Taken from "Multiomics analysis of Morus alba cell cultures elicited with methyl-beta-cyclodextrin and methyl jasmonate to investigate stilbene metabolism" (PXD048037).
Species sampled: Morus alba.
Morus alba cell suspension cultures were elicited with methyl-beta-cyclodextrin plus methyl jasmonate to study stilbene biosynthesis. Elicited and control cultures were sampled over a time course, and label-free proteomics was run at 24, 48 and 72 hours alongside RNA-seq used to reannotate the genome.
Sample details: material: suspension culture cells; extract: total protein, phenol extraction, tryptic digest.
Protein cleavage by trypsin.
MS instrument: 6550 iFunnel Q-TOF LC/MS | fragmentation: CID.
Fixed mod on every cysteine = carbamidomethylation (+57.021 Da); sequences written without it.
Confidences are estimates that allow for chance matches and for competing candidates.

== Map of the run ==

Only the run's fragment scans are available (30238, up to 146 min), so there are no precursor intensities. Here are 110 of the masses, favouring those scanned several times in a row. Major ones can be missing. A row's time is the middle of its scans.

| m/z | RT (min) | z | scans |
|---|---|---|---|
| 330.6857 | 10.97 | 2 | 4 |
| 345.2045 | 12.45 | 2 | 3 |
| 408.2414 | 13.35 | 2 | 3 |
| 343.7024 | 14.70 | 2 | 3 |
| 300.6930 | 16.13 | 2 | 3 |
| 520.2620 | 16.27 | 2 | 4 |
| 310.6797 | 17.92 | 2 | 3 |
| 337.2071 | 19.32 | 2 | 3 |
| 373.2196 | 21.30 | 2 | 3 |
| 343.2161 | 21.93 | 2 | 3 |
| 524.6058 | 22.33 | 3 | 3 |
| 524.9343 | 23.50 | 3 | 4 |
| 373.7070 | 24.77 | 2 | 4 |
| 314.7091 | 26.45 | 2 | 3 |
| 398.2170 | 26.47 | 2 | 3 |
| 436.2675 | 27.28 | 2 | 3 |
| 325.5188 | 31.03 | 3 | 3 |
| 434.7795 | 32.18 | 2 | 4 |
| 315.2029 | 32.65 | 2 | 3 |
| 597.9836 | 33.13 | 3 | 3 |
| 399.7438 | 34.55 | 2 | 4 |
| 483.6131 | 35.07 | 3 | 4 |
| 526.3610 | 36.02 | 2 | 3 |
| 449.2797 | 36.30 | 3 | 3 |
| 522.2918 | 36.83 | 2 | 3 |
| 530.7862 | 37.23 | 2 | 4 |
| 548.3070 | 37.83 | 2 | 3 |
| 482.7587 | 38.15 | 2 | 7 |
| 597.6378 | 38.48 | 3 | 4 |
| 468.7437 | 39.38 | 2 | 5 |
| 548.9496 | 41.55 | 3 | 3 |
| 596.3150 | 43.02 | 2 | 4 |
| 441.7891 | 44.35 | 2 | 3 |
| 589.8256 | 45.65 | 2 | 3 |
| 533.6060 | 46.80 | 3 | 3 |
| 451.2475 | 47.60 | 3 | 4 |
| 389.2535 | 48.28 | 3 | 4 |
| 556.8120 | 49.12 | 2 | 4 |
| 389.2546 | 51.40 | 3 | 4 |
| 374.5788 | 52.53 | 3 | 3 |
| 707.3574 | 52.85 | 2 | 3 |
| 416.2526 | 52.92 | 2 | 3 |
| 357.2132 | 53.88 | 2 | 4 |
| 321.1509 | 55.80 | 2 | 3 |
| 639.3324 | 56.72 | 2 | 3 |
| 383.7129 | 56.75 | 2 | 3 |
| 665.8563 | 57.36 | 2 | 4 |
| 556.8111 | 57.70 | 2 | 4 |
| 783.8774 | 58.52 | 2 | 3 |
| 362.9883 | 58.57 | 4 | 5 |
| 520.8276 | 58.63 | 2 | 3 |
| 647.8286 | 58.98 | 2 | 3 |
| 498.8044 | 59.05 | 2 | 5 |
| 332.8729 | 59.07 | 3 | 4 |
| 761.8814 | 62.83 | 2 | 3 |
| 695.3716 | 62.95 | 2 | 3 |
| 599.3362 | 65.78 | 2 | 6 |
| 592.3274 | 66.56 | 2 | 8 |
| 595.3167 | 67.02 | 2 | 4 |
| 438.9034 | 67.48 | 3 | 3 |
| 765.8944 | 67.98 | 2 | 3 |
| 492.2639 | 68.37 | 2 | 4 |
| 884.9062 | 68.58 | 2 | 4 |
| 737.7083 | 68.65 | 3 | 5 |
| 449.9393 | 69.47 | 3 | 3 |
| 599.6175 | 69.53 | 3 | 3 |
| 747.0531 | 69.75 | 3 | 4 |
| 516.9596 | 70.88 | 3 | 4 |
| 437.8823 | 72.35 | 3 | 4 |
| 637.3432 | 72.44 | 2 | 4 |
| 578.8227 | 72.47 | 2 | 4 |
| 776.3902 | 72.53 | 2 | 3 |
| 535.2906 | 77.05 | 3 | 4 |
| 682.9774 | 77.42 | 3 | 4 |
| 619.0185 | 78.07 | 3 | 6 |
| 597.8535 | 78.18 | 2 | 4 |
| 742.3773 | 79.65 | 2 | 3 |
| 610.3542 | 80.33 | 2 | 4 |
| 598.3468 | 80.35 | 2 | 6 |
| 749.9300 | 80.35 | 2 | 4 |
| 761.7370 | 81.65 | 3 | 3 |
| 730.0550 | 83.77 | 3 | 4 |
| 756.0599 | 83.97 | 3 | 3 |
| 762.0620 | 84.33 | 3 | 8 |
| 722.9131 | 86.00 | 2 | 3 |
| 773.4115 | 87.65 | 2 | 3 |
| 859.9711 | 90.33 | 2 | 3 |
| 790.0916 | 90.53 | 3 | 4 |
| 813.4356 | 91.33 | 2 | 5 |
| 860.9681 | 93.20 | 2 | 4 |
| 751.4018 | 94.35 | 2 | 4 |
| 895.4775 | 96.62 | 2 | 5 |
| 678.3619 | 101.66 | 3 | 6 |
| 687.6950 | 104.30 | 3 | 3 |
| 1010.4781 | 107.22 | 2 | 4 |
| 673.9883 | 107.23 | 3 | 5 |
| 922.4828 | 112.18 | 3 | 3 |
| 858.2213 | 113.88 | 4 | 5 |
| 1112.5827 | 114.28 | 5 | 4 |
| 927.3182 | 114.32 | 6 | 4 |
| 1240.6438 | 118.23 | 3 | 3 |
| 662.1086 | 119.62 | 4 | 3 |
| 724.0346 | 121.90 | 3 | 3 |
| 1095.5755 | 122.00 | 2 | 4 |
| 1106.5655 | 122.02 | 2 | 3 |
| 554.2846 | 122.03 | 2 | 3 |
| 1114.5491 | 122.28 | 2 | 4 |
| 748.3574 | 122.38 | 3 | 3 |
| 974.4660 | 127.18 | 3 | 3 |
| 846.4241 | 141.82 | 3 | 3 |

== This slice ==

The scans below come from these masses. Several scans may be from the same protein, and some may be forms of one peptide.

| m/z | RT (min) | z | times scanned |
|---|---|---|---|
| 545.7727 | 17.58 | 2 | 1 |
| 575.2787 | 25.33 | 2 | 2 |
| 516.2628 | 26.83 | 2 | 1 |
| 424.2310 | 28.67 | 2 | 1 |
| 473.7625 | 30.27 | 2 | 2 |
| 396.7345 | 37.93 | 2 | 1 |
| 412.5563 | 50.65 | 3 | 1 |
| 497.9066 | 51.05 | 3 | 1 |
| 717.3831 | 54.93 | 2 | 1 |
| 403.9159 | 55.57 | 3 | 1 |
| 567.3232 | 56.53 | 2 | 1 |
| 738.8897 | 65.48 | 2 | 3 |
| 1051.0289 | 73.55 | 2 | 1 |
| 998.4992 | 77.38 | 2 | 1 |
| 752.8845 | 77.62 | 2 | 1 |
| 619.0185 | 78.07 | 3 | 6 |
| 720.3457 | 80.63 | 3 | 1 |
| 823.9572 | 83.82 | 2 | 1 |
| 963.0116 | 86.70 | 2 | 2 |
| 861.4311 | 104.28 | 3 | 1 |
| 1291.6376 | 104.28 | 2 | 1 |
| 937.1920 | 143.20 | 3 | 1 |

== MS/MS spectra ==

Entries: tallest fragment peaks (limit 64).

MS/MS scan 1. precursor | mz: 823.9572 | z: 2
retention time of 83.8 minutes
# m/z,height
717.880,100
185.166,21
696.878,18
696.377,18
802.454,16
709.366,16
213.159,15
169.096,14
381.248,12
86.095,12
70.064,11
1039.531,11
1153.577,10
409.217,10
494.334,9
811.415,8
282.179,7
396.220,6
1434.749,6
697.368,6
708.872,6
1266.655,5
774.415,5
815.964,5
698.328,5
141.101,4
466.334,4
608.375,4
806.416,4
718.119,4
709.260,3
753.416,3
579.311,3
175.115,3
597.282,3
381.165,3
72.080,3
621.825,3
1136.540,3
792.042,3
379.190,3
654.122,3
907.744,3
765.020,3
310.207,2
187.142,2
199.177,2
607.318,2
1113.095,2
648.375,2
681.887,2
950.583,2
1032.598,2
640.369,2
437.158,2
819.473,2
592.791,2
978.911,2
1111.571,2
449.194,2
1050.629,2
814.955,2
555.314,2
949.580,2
Suggested sequence: VLPALNGK[Carbamyl]LTGMSFR [0.85]
Source protein: Glyceraldehyde-3-phosphate dehydrogenase (L484_006727, W9RTC6, Morus notabilis)
Identified fragments:
409.217: y3 +SFR
597.282: y5 +GM
698.328: y6 +T
811.415: y7 +L
1039.531: y9 +GK[Carbamyl]
1153.577: y10 +N
1266.655: y11 +L
1434.749: y13 +PA
717.880: y13 2+
774.415: y14 2+ +L
213.159: b2 +VL
310.207: b3 +P
381.248: b4 +A
494.334: b5 +L
608.375: b6 +N
949.580: b9 +GK[Carbamyl]L
1050.629: b10 +T
1136.540: y10-NH3
708.872: y13-H2O 2+
709.366: y13-NH3 2+
648.375: b7-NH3
819.473: b8-NH3
185.166: a2
466.334: a5
814.955: precursor-H2O 2+
141.101: PA-CO internal
169.096: PA internal
282.179: LPA internal
396.220: PALN internal
70.064: immonium P
72.080: immonium V
86.095: immonium L/I

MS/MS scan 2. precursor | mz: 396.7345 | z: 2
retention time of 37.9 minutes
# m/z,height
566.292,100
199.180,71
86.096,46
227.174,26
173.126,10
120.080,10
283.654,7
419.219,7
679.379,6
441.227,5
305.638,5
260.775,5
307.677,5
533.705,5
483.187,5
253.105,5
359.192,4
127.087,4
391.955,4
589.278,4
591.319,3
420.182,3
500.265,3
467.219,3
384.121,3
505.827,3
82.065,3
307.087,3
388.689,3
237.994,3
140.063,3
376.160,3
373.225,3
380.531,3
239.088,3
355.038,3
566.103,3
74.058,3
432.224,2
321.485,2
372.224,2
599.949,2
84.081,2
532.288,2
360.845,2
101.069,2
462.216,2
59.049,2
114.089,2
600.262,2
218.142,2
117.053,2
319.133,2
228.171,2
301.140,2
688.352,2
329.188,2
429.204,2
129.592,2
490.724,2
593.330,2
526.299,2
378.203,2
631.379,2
Suggested sequence: LIFGNTK [0.55]
Source protein: Probable bifunctional methylthioribulose-1-phosphate dehydratase/enolase-phosphatase E1 (L484_011320, W9R946, Morus notabilis), if the peptide is right
Identified fragments:
419.219: y4
566.292: y5 +F
283.654: y5 2+
679.379: y6 +I
227.174: b2 +LI
199.180: a2
432.224: IFGN internal
84.081: immonium K-NH3
86.096: immonium L/I
120.080: immonium F

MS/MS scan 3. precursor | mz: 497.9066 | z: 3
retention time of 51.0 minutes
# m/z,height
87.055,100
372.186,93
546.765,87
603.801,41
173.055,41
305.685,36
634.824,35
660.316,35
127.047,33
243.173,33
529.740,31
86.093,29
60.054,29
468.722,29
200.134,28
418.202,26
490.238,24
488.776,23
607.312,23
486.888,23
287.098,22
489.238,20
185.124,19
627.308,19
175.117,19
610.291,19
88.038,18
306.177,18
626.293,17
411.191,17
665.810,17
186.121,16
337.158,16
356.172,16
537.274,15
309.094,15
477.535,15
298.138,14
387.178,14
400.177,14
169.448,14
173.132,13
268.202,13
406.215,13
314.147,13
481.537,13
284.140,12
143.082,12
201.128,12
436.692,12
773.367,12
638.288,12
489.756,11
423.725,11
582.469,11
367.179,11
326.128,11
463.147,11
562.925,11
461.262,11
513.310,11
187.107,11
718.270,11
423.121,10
Suggested sequence: GDNIVGYFHANER [0.99]
Source protein: MPN domain-containing protein (L484_014870, W9S237, Morus notabilis)
Identified fragments:
175.117: y1 +R
418.202: y3 +NE
489.238: y4 +A
626.293: y5 +H
773.367: y6 +F
468.722: y7 2+ +Y
546.765: y9 2+ +VG
660.316: y11 2+ +NI
173.055: b2 +GD
287.098: b3 +N
400.177: b4 +I
372.186: a4
356.172: FHA internal
87.055: immonium N
88.038: immonium D

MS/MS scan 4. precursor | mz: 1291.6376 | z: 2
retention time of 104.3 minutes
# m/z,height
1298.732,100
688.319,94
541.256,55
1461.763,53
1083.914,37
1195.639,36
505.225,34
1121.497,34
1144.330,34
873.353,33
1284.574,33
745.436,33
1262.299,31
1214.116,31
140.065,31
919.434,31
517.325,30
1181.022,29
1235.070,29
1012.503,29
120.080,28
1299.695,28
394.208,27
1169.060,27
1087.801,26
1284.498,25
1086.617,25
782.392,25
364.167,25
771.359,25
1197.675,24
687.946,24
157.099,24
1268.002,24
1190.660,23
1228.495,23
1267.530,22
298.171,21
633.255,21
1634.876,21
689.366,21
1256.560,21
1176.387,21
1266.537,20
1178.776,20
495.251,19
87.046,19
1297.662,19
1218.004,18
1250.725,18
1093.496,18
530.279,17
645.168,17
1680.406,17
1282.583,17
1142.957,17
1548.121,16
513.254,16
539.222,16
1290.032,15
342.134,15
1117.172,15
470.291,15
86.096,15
Suggested sequence: GGPSLEFTCTAYPDEIVIDSLAVK [0.90]
Source protein: Mitochondrial glycoprotein (L484_009891, W9S1Z5, Morus notabilis)
Identified fragments:
517.325: y5
745.436: y7 +ID
1086.617: y10 +EIV
1298.732: y12 +PD
1461.763: y13 +Y
541.256: b6
688.319: b7 +F
1121.497: b11
1284.574: b12 +Y
1012.503: y18-H2O 2+
394.208: b5-H2O
771.359: b8-H2O
1266.537: b12-H2O
298.171: PSL internal
86.096: immonium L/I
120.080: immonium F
1267.530: b12-H2O M+1

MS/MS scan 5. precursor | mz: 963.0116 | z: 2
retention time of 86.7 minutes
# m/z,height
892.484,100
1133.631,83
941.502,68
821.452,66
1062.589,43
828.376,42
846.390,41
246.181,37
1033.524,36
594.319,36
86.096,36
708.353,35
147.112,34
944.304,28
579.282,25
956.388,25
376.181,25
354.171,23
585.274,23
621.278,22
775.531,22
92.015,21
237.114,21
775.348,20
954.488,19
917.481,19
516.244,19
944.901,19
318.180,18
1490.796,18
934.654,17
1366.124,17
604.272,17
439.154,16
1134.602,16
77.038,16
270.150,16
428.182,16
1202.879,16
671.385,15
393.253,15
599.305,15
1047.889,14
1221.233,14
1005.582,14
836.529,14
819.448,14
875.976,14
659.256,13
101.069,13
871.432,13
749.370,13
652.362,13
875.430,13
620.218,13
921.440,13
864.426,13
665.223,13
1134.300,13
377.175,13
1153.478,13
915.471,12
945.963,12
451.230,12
Suggested sequence: SSIFDAK[Carbamyl]AGIALNSNFVK [0.90]
Source protein: Glyceraldehyde-3-phosphate dehydrogenase (L484_006727, W9RTC6, Morus notabilis)
Identified fragments:
147.112: y1 +K
246.181: y2 +V
393.253: y3 +F
594.319: y5 +SN
821.452: y7 +LN
892.484: y8 +A
1005.582: y9 +I
1062.589: y10 +G
1133.631: y11 +A
1490.796: y14 +DAK[Carbamyl]
819.448: y15 2+ +F
875.976: y16 2+ +I
621.278: b6
1033.524: b10
270.150: b3-H2O
775.348: b7-NH3
846.390: b8-NH3
954.488: precursor-NH3 2+
86.096: immonium L/I

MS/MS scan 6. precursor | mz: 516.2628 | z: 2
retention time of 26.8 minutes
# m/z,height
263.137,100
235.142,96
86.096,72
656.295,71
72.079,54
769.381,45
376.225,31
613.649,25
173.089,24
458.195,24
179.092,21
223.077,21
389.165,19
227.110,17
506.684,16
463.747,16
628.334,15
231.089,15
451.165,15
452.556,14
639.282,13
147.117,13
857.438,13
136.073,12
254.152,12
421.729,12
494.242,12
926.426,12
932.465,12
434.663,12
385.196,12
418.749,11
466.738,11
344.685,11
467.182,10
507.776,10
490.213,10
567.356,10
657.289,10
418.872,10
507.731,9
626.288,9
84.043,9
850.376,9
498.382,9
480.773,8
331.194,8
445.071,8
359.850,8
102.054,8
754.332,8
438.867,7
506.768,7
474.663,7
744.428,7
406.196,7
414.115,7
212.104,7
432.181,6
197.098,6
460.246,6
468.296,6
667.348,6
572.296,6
Suggested sequence: VYIYSSGSR [0.90]
Source protein: Probable bifunctional methylthioribulose-1-phosphate dehydratase/enolase-phosphatase E1 (L484_011320, W9R946, Morus notabilis)
Identified fragments:
656.295: y6
769.381: y7 +I
385.196: y7 2+
932.465: y8 +Y
263.137: b2 +VY
376.225: b3 +I
639.282: y6-NH3
235.142: a2
72.079: immonium V
86.096: immonium L/I
136.073: immonium Y

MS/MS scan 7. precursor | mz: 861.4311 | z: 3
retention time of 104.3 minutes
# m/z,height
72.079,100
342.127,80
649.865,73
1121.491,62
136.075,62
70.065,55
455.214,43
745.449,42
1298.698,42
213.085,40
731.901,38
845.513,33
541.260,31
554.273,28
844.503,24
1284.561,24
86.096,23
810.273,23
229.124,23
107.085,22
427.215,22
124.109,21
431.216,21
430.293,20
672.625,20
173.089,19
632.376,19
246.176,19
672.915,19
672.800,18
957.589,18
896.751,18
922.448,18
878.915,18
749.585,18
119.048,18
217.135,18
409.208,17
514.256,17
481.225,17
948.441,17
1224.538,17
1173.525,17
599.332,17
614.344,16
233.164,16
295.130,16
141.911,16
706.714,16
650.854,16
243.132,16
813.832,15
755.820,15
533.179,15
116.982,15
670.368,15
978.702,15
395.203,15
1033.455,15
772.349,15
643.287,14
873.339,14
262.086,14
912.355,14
Same neutral mass as scan 4, in a different charge state and at about the same time. The peaks in common include scan 4's b6, b11, b12 and y7.
Suggested sequence: GGPSLEFTCTAYPDEIVIDSLAVK [0.90]
Source protein: Mitochondrial glycoprotein (L484_009891, W9S1Z5, Morus notabilis)
Identified fragments:
745.449: y7
844.503: y8 +V
957.589: y9 +I
1298.698: y12 +PDE
649.865: y12 2+
541.260: b6
1121.491: b11
1284.561: b12 +Y
614.344: y6-H2O
342.127: PDE internal
427.215: PSLE internal
455.214: PDEI internal
70.065: immonium P
72.079: immonium V
86.096: immonium L/I
136.075: immonium Y

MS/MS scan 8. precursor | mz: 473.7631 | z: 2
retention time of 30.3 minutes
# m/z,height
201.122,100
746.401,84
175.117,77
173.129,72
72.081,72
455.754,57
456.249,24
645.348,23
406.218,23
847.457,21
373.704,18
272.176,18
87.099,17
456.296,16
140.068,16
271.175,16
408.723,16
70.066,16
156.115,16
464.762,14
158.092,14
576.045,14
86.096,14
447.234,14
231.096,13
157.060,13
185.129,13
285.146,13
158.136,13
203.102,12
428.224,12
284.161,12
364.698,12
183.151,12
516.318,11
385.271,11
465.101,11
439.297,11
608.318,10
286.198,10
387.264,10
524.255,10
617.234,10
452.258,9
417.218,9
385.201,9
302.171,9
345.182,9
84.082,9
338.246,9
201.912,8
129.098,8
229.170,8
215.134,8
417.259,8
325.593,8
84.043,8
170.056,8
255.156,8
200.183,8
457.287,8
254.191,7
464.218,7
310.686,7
Suggested sequence: VTTEEVLR [0.99]
Source protein: Small ribosomal subunit protein bS18c (L484_009617, W9RTR0, Morus notabilis)
Identified fragments:
175.117: y1 +R
387.264: y3 +VL
516.318: y4 +E
645.348: y5 +E
746.401: y6 +T
373.704: y6 2+
847.457: y7 +T
201.122: b2 +VT
302.171: b3 +T
158.092: y1-NH3
271.175: y2-NH3
364.698: y6-H2O 2+
284.161: b3-H2O
173.129: a2
464.762: precursor-H2O 2+
203.102: TT internal
231.096: TE internal
72.081: immonium V
84.043: immonium E-H2O
86.096: immonium L/I

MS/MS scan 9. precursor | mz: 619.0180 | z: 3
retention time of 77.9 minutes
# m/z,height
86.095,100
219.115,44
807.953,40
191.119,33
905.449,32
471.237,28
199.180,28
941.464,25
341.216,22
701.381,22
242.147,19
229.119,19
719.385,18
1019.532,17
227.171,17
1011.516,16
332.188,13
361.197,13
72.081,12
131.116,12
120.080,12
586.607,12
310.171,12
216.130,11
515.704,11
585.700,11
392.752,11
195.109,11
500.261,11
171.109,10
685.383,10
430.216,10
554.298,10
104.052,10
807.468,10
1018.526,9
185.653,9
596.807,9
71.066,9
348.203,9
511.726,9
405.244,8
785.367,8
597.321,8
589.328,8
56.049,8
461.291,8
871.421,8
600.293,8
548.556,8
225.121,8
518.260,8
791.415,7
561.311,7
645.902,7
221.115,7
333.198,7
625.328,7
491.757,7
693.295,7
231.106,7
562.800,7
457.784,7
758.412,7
Suggested sequence: IQVIPLHLPPGDASIER [0.90]
Source protein: Far upstream element-binding protein 2 (L484_019523, W9R3G4, Morus notabilis)
Identified fragments:
941.464: y9
471.237: y9 2+
701.381: y13 2+
807.468: y15 2+ +VI
242.147: b2 +IQ
341.216: b3 +V
225.121: b2-NH3
348.203: PLH internal
72.081: immonium V
86.095: immonium L/I
Likely co-fragmented peptide: AFLDATGSLWR (2+), giving y2 361.197, b5 518.260, y4 561.311, y6 719.385, y8 905.449, y9 1018.526

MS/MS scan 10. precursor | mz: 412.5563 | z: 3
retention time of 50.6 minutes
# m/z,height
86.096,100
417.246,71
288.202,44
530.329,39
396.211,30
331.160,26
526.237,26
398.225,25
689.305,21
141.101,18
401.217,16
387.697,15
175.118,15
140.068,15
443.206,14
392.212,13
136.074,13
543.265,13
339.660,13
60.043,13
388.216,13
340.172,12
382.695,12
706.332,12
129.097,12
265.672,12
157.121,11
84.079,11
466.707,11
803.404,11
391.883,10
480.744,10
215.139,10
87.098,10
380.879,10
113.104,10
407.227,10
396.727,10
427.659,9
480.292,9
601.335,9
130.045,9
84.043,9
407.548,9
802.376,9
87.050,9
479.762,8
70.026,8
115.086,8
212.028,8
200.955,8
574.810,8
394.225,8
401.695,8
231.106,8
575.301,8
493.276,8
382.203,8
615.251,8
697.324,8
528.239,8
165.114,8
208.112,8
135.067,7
Suggested sequence: SFHK[Carbamyl]YLEIR [0.80]; [Carbamyl]-SFHKYLEIR [0.05]
The fragments leave the site open.
Source protein: Mitochondrial glycoprotein (L484_009891, W9S1Z5, Morus notabilis)
Identified fragments for the first candidate:
175.118: y1 +R
288.202: y2 +I
417.246: y3 +E
530.329: y4 +L
265.672: y4 2+
574.810: y8 2+
543.265: b4
706.332: b5 +Y
526.237: b4-NH3
689.305: b5-NH3
802.376: b6-NH3
401.695: b6-NH3 2+
86.096: immonium L/I
136.074: immonium Y

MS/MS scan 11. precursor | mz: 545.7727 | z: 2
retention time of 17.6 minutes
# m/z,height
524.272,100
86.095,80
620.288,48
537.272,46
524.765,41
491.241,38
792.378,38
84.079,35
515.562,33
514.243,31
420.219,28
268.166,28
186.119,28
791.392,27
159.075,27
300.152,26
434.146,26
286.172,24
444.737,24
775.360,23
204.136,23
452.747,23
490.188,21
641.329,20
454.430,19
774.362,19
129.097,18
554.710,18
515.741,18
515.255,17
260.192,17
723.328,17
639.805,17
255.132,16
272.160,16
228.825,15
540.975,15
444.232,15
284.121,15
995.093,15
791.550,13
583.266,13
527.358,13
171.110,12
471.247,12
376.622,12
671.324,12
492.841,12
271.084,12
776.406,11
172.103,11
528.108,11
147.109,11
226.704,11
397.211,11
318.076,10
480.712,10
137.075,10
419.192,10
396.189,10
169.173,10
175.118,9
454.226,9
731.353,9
Suggested sequence: DAIK[Carbamyl]EASEGK [0.90]
Source protein: Glyceraldehyde-3-phosphate dehydrogenase (L484_006727, W9RTC6, Morus notabilis)
Identified fragments:
147.109: y1 +K
204.136: y2 +G
491.241: y5 +ASE
620.288: y6 +E
791.392: y7 +K[Carbamyl]
396.189: y7 2+
452.747: y8 2+ +I
300.152: b3 +DAI
471.247: b4 +K[Carbamyl]
671.324: b6 +EA
774.362: y7-NH3
444.232: y8-NH3 2+
454.226: b4-NH3
583.266: b5-NH3
159.075: a2
272.160: a3
84.079: immonium K-NH3
86.095: immonium L/I

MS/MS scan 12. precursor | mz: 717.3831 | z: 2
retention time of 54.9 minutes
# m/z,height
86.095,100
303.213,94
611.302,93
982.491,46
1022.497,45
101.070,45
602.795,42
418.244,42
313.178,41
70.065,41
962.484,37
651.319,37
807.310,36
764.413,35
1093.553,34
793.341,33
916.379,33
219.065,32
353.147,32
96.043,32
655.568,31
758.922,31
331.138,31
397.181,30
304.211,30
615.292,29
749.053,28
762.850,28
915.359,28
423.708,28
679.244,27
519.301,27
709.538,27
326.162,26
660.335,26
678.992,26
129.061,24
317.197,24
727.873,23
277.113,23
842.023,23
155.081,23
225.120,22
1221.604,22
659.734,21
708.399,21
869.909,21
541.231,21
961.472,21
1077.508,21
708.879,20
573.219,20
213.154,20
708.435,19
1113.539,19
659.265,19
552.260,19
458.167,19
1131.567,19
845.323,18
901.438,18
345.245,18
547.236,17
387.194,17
Suggested sequence: VLQAMQLMTDKR [0.90]
Source protein: CBS domain-containing protein CBSX3 (L484_022685, W9R5S5, Morus notabilis)
Identified fragments:
303.213: y2 +KR
418.244: y3 +D
1022.497: y8
1093.553: y9 +A
1221.604: y10 +Q
611.302: y10 2+
1131.567: b10
602.795: y10-NH3 2+
1113.539: b10-H2O
708.879: precursor-NH3 2+
86.095: immonium L/I
101.070: immonium Q

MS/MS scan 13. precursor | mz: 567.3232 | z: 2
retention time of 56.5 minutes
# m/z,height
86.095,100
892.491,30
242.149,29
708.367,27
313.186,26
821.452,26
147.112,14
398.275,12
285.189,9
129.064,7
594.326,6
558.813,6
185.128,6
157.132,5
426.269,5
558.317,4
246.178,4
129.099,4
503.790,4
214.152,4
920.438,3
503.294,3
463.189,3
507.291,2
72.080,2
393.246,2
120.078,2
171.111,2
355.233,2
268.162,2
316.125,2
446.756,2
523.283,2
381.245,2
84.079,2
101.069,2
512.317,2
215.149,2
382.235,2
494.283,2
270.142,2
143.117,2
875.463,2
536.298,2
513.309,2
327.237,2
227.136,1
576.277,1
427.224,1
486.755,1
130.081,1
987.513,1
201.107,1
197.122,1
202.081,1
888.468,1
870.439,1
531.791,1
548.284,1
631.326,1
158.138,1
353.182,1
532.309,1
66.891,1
Against scan 5, this peptide measures about 791.38 Da lighter. Shared peaks include scan 5's y1, y2, y3, y5, y7 and y8. Shifted by that mass: that scan's b10 to 242.149 (b3 here).
Suggested sequence: AGIALNSNFVK [0.99]
Source protein: Glyceraldehyde-3-phosphate dehydrogenase (L484_006727, W9RTC6, Morus notabilis)
Identified fragments:
147.112: y1 +K
246.178: y2 +V
393.246: y3 +F
507.291: y4 +N
594.326: y5 +S
708.367: y6 +N
821.452: y7 +L
892.491: y8 +A
446.756: y8 2+
503.294: y9 2+ +I
531.791: y10 2+ +G
129.064: b2 +AG
242.149: b3 +I
313.186: b4 +A
426.269: b5 +L
888.468: b9
987.513: b10 +V
875.463: y8-NH3
494.283: y9-H2O 2+
523.283: b6-NH3
870.439: b9-H2O
101.069: a2
214.152: a3
285.189: a4
398.275: a5
558.317: precursor-H2O 2+
558.813: precursor-NH3 2+
143.117: GI-CO internal
157.132: IA-CO internal
171.111: GI internal
185.128: IA internal
202.081: NS internal
316.125: NSN internal
355.233: GIAL internal
463.189: NSNF internal
72.080: immonium V
86.095: immonium L/I
120.078: immonium F

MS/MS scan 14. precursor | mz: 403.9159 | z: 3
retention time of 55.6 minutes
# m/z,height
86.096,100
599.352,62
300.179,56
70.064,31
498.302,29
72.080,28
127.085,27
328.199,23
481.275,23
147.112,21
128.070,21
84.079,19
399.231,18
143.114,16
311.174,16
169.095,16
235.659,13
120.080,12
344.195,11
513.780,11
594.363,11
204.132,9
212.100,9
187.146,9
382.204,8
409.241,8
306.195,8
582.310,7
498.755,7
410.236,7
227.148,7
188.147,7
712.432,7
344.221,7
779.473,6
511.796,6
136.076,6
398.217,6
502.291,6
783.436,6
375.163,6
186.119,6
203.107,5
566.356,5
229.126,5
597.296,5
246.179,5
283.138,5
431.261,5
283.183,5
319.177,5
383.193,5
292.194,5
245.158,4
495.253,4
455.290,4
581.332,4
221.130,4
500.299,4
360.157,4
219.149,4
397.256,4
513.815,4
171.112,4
Suggested sequence: AVGK[Carbamyl]VLPALNGK [0.85]; [Carbamyl]-AVGKVLPALNGK [0.05]
The fragments leave the site open.
Source protein: Glyceraldehyde-3-phosphate dehydrogenase (L484_006727, W9RTC6, Morus notabilis)
Identified fragments for the first candidate:
147.112: y1 +K
204.132: y2 +G
431.261: y4 +LN
502.291: y5 +A
599.352: y6 +P
300.179: y6 2+
712.432: y7 +L
171.112: b2 +AV
399.231: b4 +GK[Carbamyl]
498.302: b5 +V
306.195: b6 2+ +L
779.473: b8 +PA
582.310: y6-NH3
511.796: y10-NH3 2+
382.204: b4-NH3
481.275: b5-NH3
594.363: b6-NH3
169.095: PA internal
229.126: GK[Carbamyl] internal
70.064: immonium P
72.080: immonium V
84.079: immonium K-NH3
86.096: immonium L/I

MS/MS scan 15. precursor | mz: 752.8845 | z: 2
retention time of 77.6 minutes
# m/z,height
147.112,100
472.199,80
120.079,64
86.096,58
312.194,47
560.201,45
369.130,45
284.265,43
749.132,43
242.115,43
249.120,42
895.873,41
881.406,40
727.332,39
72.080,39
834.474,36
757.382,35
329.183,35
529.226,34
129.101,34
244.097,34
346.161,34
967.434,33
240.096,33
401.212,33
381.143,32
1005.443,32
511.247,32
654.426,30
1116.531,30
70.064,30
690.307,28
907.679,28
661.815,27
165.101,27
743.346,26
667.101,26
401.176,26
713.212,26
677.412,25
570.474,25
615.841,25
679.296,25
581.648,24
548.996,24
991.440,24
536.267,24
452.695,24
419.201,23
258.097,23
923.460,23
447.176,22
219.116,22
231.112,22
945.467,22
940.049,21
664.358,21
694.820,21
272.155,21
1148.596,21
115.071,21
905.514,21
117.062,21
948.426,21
Suggested sequence: AGDIDGAAAVFDAAIK [0.99]
Source protein: Signal recognition particle subunit SRP72 (L484_027586, W9S180, Morus notabilis)
Identified fragments:
147.112: y1 +K
664.358: y6
834.474: y8 +AV
905.514: y9 +A
1148.596: y12 +DGA
244.097: b3 +AGD
472.199: b5 +ID
529.226: b6 +G
129.101: y1-H2O
72.080: immonium V
86.096: immonium L/I
120.079: immonium F

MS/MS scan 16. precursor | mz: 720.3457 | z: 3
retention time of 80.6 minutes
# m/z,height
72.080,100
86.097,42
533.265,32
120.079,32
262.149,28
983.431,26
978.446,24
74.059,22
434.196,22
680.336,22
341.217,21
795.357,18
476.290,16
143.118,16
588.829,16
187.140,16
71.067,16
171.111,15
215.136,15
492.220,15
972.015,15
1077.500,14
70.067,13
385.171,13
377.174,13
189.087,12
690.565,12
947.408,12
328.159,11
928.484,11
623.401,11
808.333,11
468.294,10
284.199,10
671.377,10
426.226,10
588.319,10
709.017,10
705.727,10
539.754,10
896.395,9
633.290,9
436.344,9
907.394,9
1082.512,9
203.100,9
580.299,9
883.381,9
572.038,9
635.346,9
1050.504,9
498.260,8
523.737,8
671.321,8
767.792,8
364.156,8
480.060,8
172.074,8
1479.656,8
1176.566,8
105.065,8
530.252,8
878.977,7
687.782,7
Suggested sequence: GILGYTEEDVVSTDFVGDSR [0.99]
Source protein: Glyceraldehyde-3-phosphate dehydrogenase (L484_006727, W9RTC6, Morus notabilis)
Identified fragments:
262.149: y2 +SR
377.174: y3 +D
189.087: y3 2+
434.196: y4 +G
533.265: y5 +V
680.336: y6 +F
795.357: y7 +D
896.395: y8 +T
983.431: y9 +S
492.220: y9 2+
1082.512: y10 +V
171.111: b2 +GI
284.199: b3 +L
341.217: b4 +G
978.446: b9
1077.500: b10 +V
1176.566: b11 +V
1479.656: b14 +STD
143.118: a2
72.080: immonium V
74.059: immonium T
86.097: immonium L/I
120.079: immonium F

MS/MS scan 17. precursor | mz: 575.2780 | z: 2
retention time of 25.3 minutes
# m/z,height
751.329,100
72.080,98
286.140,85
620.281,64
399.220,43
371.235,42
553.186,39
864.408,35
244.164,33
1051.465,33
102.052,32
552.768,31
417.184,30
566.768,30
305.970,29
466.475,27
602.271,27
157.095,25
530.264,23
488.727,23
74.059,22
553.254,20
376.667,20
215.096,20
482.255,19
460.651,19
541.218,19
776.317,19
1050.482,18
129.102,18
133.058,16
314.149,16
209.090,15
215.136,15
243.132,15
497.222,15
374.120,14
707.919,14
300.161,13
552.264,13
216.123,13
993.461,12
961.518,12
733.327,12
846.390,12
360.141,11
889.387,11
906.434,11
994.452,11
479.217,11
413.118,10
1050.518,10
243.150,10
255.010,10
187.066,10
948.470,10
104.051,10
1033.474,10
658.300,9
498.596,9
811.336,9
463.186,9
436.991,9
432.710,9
Suggested sequence: VGEIMTEENK [0.99]
Source protein: CBS domain-containing protein CBSX3 (L484_022685, W9R5S5, Morus notabilis)
Identified fragments:
620.281: y5
751.329: y6 +M
864.408: y7 +I
432.710: y7 2+
993.461: y8 +E
497.222: y8 2+
1050.482: y9 +G
157.095: b2 +VG
286.140: b3 +E
399.220: b4 +I
530.264: b5 +M
889.387: b8 +TEE
602.271: y5-H2O
733.327: y6-H2O
846.390: y7-H2O
488.727: y8-NH3 2+
129.102: a2
566.768: precursor-NH3 2+
243.132: EI internal
360.141: TEE internal
72.080: immonium V
74.059: immonium T
104.051: immonium M

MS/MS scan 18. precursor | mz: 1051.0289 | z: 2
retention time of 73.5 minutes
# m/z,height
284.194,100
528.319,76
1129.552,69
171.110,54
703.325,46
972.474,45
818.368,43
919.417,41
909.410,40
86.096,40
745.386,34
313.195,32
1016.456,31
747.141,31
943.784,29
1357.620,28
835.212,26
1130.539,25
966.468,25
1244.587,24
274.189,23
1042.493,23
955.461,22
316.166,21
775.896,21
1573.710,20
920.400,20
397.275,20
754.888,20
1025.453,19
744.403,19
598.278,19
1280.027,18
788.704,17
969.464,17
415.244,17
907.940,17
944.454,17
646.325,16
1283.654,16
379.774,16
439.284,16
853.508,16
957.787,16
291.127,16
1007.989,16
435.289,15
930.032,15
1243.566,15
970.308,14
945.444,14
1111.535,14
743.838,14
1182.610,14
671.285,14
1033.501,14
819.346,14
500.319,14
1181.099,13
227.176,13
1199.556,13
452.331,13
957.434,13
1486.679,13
Suggested sequence: AVLLMSENNPLTDDQGEVR [0.90]
Source protein: Peroxidase (L484_024421, W9SLL6, Morus notabilis)
Identified fragments:
274.189: y2 +VR
703.325: y6
818.368: y7 +D
919.417: y8 +T
1129.552: y10 +PL
1243.566: y11 +N
1357.620: y12 +N
1486.679: y13 +E
743.838: y13 2+
1573.710: y14 +S
909.410: y16 2+ +LM
171.110: b2 +AV
284.194: b3 +L
397.275: b4 +L
528.319: b5 +M
744.403: b7 +SE
972.474: b9 +NN
1182.610: b11 +PL
1283.654: b12 +T
1111.535: y10-H2O
957.434: y17-NH3 2+
955.461: b9-NH3
1042.493: precursor-NH3 2+
227.176: LL internal
86.096: immonium L/I

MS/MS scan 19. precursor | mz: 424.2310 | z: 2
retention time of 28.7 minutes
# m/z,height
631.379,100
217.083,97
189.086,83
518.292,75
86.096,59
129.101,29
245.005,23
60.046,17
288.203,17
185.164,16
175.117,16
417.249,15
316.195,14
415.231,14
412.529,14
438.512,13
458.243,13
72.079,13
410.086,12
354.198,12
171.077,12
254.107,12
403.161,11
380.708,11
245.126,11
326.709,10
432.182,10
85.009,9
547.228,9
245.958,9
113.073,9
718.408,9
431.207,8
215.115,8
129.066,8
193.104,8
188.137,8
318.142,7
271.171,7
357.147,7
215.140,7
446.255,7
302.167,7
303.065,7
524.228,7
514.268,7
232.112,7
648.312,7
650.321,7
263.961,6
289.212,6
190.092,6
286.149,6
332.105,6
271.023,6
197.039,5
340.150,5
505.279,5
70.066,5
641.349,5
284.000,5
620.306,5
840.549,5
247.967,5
Suggested sequence: SEITELR [0.90]
Identified fragments:
175.117: y1 +R
288.203: y2 +L
417.249: y3 +E
518.292: y4 +T
631.379: y5 +I
316.195: y5 2+
380.708: y6 2+ +E
217.083: b2 +SE
431.207: b4 +IT
189.086: a2
302.167: a3
415.231: precursor-H2O 2+
215.140: IT internal
86.096: immonium L/I

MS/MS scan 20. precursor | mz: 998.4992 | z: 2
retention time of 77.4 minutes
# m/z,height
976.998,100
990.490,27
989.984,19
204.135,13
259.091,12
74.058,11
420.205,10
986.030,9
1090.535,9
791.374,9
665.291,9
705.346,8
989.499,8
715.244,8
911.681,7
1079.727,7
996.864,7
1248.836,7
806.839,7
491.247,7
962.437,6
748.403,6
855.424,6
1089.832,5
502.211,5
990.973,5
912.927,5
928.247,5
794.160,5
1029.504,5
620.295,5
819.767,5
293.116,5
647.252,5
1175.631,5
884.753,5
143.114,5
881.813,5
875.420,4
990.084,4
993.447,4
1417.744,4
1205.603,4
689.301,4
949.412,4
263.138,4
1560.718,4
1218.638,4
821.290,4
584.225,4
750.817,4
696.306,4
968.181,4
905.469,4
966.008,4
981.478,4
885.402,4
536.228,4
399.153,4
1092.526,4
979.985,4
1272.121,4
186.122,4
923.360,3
Relative to scan 11, the neutral mass is about 905.45 Da heavier. Recurring here: scan 11's y2, y5, y6 and y7. Shifted by that mass: scan 11's b3 to 1205.603 (b11 here).
Suggested sequence: AATYEEIKDAIK[Carbamyl]EASEGK [0.90]
Source protein: Glyceraldehyde-3-phosphate dehydrogenase (L484_006727, W9RTC6, Morus notabilis)
Identified fragments:
204.135: y2 +GK
420.205: y4 +SE
491.247: y5 +A
620.295: y6 +E
791.374: y7 +K[Carbamyl]
1090.535: y10 +DAI
1218.638: y11 +K
536.228: b5
1092.526: b10
1205.603: b11 +I
186.122: y2-H2O
989.499: precursor-H2O 2+
989.984: precursor-NH3 2+
990.490: precursor-NH3 2+ M+1

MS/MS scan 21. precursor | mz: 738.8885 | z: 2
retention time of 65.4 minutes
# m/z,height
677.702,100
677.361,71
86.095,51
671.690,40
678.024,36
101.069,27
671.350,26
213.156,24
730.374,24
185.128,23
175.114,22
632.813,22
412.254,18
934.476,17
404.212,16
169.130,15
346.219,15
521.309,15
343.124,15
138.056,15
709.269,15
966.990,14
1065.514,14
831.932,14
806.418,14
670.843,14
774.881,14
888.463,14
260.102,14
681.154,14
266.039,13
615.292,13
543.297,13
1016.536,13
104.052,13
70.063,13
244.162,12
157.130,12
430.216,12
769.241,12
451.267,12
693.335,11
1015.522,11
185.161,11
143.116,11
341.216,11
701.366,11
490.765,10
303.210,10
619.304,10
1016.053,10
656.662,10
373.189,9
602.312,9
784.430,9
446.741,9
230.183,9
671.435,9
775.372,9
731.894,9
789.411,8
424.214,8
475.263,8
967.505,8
Relative to scan 12, the neutral mass is about 43.01 Da heavier. Shifted by that mass, divided by the ion's charge: scan 12's y2 to 346.219, y8 to 1065.514, y10 2+ to 632.813.
Suggested sequence: VLQAMQLMTDK[Carbamyl]R [0.90]
Source protein: CBS domain-containing protein CBSX3 (L484_022685, W9R5S5, Morus notabilis)
Identified fragments:
346.219: y2 +K[Carbamyl]R
693.335: y5 +MTD
806.418: y6 +L
934.476: y7 +Q
1065.514: y8 +M
632.813: y10 2+ +QA
213.156: b2 +VL
341.216: b3 +Q
412.254: b4 +A
543.297: b5 +M
671.350: b6 +Q
784.430: b7 +L
1016.536: b9 +MT
730.374: precursor-NH3 2+
373.189: MQL internal
86.095: immonium L/I
104.052: immonium M

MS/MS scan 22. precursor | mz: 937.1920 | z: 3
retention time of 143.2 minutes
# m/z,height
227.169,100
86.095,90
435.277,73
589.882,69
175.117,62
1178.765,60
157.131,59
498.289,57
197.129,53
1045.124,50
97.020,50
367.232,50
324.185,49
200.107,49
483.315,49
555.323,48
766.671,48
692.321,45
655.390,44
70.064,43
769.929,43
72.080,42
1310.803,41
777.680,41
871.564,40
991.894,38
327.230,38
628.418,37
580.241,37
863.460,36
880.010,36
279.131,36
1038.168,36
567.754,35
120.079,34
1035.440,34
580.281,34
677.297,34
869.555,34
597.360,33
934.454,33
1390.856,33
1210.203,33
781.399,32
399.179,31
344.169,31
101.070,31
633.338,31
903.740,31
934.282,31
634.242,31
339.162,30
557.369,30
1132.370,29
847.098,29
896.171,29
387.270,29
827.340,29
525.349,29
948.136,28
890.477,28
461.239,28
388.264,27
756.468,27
Suggested sequence: ELVAALPEMFPDSVMPVLLQAAVLVR with an M+1 precursor [0.90]
Source protein: Signal recognition particle subunit SRP72 (L484_027586, W9S180, Morus notabilis)
Identified fragments:
175.117: y1 +R
387.270: y3 +LV
557.369: y5 +AV
628.418: y6 +A
756.468: y7 +Q
869.555: y8 +L
435.277: y8 2+
1178.765: y11 +PVL
589.882: y11 2+
597.360: b6
483.315: y9-NH3 2+
324.185: b3-H2O
70.064: immonium P
72.080: immonium V
86.095: immonium L/I
101.070: immonium Q
120.079: immonium F

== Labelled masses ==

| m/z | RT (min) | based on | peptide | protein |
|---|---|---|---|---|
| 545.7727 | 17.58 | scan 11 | DAIK[Carbamyl]EASEGK | Glyceraldehyde-3-phosphate dehydrogenase (W9RTC6) |
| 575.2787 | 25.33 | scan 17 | VGEIMTEENK | CBS domain-containing protein CBSX3 (W9R5S5) |
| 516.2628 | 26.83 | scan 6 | VYIYSSGSR | Probable bifunctional methylthioribulose-1-phosphate dehydratase/enolase-phosphatase E1 (W9R946) |
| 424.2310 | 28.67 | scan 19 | SEITELR | - |
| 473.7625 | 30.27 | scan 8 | VTTEEVLR | Small ribosomal subunit protein bS18c (W9RTR0) |
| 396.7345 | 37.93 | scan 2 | LIFGNTK (uncertain) | Probable bifunctional methylthioribulose-1-phosphate dehydratase/enolase-phosphatase E1 (W9R946), if the peptide is right |
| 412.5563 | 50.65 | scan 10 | SFHK[Carbamyl]YLEIR (site uncertain) | Mitochondrial glycoprotein (W9S1Z5) |
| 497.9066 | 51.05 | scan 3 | GDNIVGYFHANER | MPN domain-containing protein (W9S237) |
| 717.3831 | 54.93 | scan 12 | VLQAMQLMTDKR | CBS domain-containing protein CBSX3 (W9R5S5) |
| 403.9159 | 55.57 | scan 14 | AVGK[Carbamyl]VLPALNGK (site uncertain) | Glyceraldehyde-3-phosphate dehydrogenase (W9RTC6) |
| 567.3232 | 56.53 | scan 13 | AGIALNSNFVK | Glyceraldehyde-3-phosphate dehydrogenase (W9RTC6) |
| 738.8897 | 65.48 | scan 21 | VLQAMQLMTDK[Carbamyl]R | CBS domain-containing protein CBSX3 (W9R5S5) |
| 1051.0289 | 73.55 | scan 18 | AVLLMSENNPLTDDQGEVR | Peroxidase (W9SLL6) |
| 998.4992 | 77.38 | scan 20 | AATYEEIKDAIK[Carbamyl]EASEGK | Glyceraldehyde-3-phosphate dehydrogenase (W9RTC6) |
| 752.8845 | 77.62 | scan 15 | AGDIDGAAAVFDAAIK | Signal recognition particle subunit SRP72 (W9S180) |
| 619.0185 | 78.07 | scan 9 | IQVIPLHLPPGDASIER | Far upstream element-binding protein 2 (W9R3G4) |
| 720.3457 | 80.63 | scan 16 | GILGYTEEDVVSTDFVGDSR | Glyceraldehyde-3-phosphate dehydrogenase (W9RTC6) |
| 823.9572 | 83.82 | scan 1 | VLPALNGK[Carbamyl]LTGMSFR | Glyceraldehyde-3-phosphate dehydrogenase (W9RTC6) |
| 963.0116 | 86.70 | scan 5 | SSIFDAK[Carbamyl]AGIALNSNFVK | Glyceraldehyde-3-phosphate dehydrogenase (W9RTC6) |
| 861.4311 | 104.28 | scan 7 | GGPSLEFTCTAYPDEIVIDSLAVK | Mitochondrial glycoprotein (W9S1Z5) |
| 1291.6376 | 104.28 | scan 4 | GGPSLEFTCTAYPDEIVIDSLAVK | Mitochondrial glycoprotein (W9S1Z5) |
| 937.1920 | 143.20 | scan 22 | ELVAALPEMFPDSVMPVLLQAAVLVR with an M+1 precursor | Signal recognition particle subunit SRP72 (W9S180) |

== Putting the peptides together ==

- Scans 1, 5, 11, 13, 14, 16 and 20: 7 peptides of Glyceraldehyde-3-phosphate dehydrogenase (L484_006727, W9RTC6, Morus notabilis). These scans cover residues 221-239, 257-274 and 277-314 of its 341 residues.
- Scans 4, 7 and 10: 2 peptides of Mitochondrial glycoprotein (L484_009891, W9S1Z5, Morus notabilis). These scans cover residues 167-190 and 215-223 of its 258 residues.
- Scans 12, 17 and 21: 2 peptides of CBS domain-containing protein CBSX3 (L484_022685, W9R5S5, Morus notabilis). These scans cover residues 131-140 and 150-161 of its 474 residues.
- Scans 15 and 22: 2 peptides of Signal recognition particle subunit SRP72 (L484_027586, W9S180, Morus notabilis). These scans cover residues 340-365 and 434-449 of its 671 residues.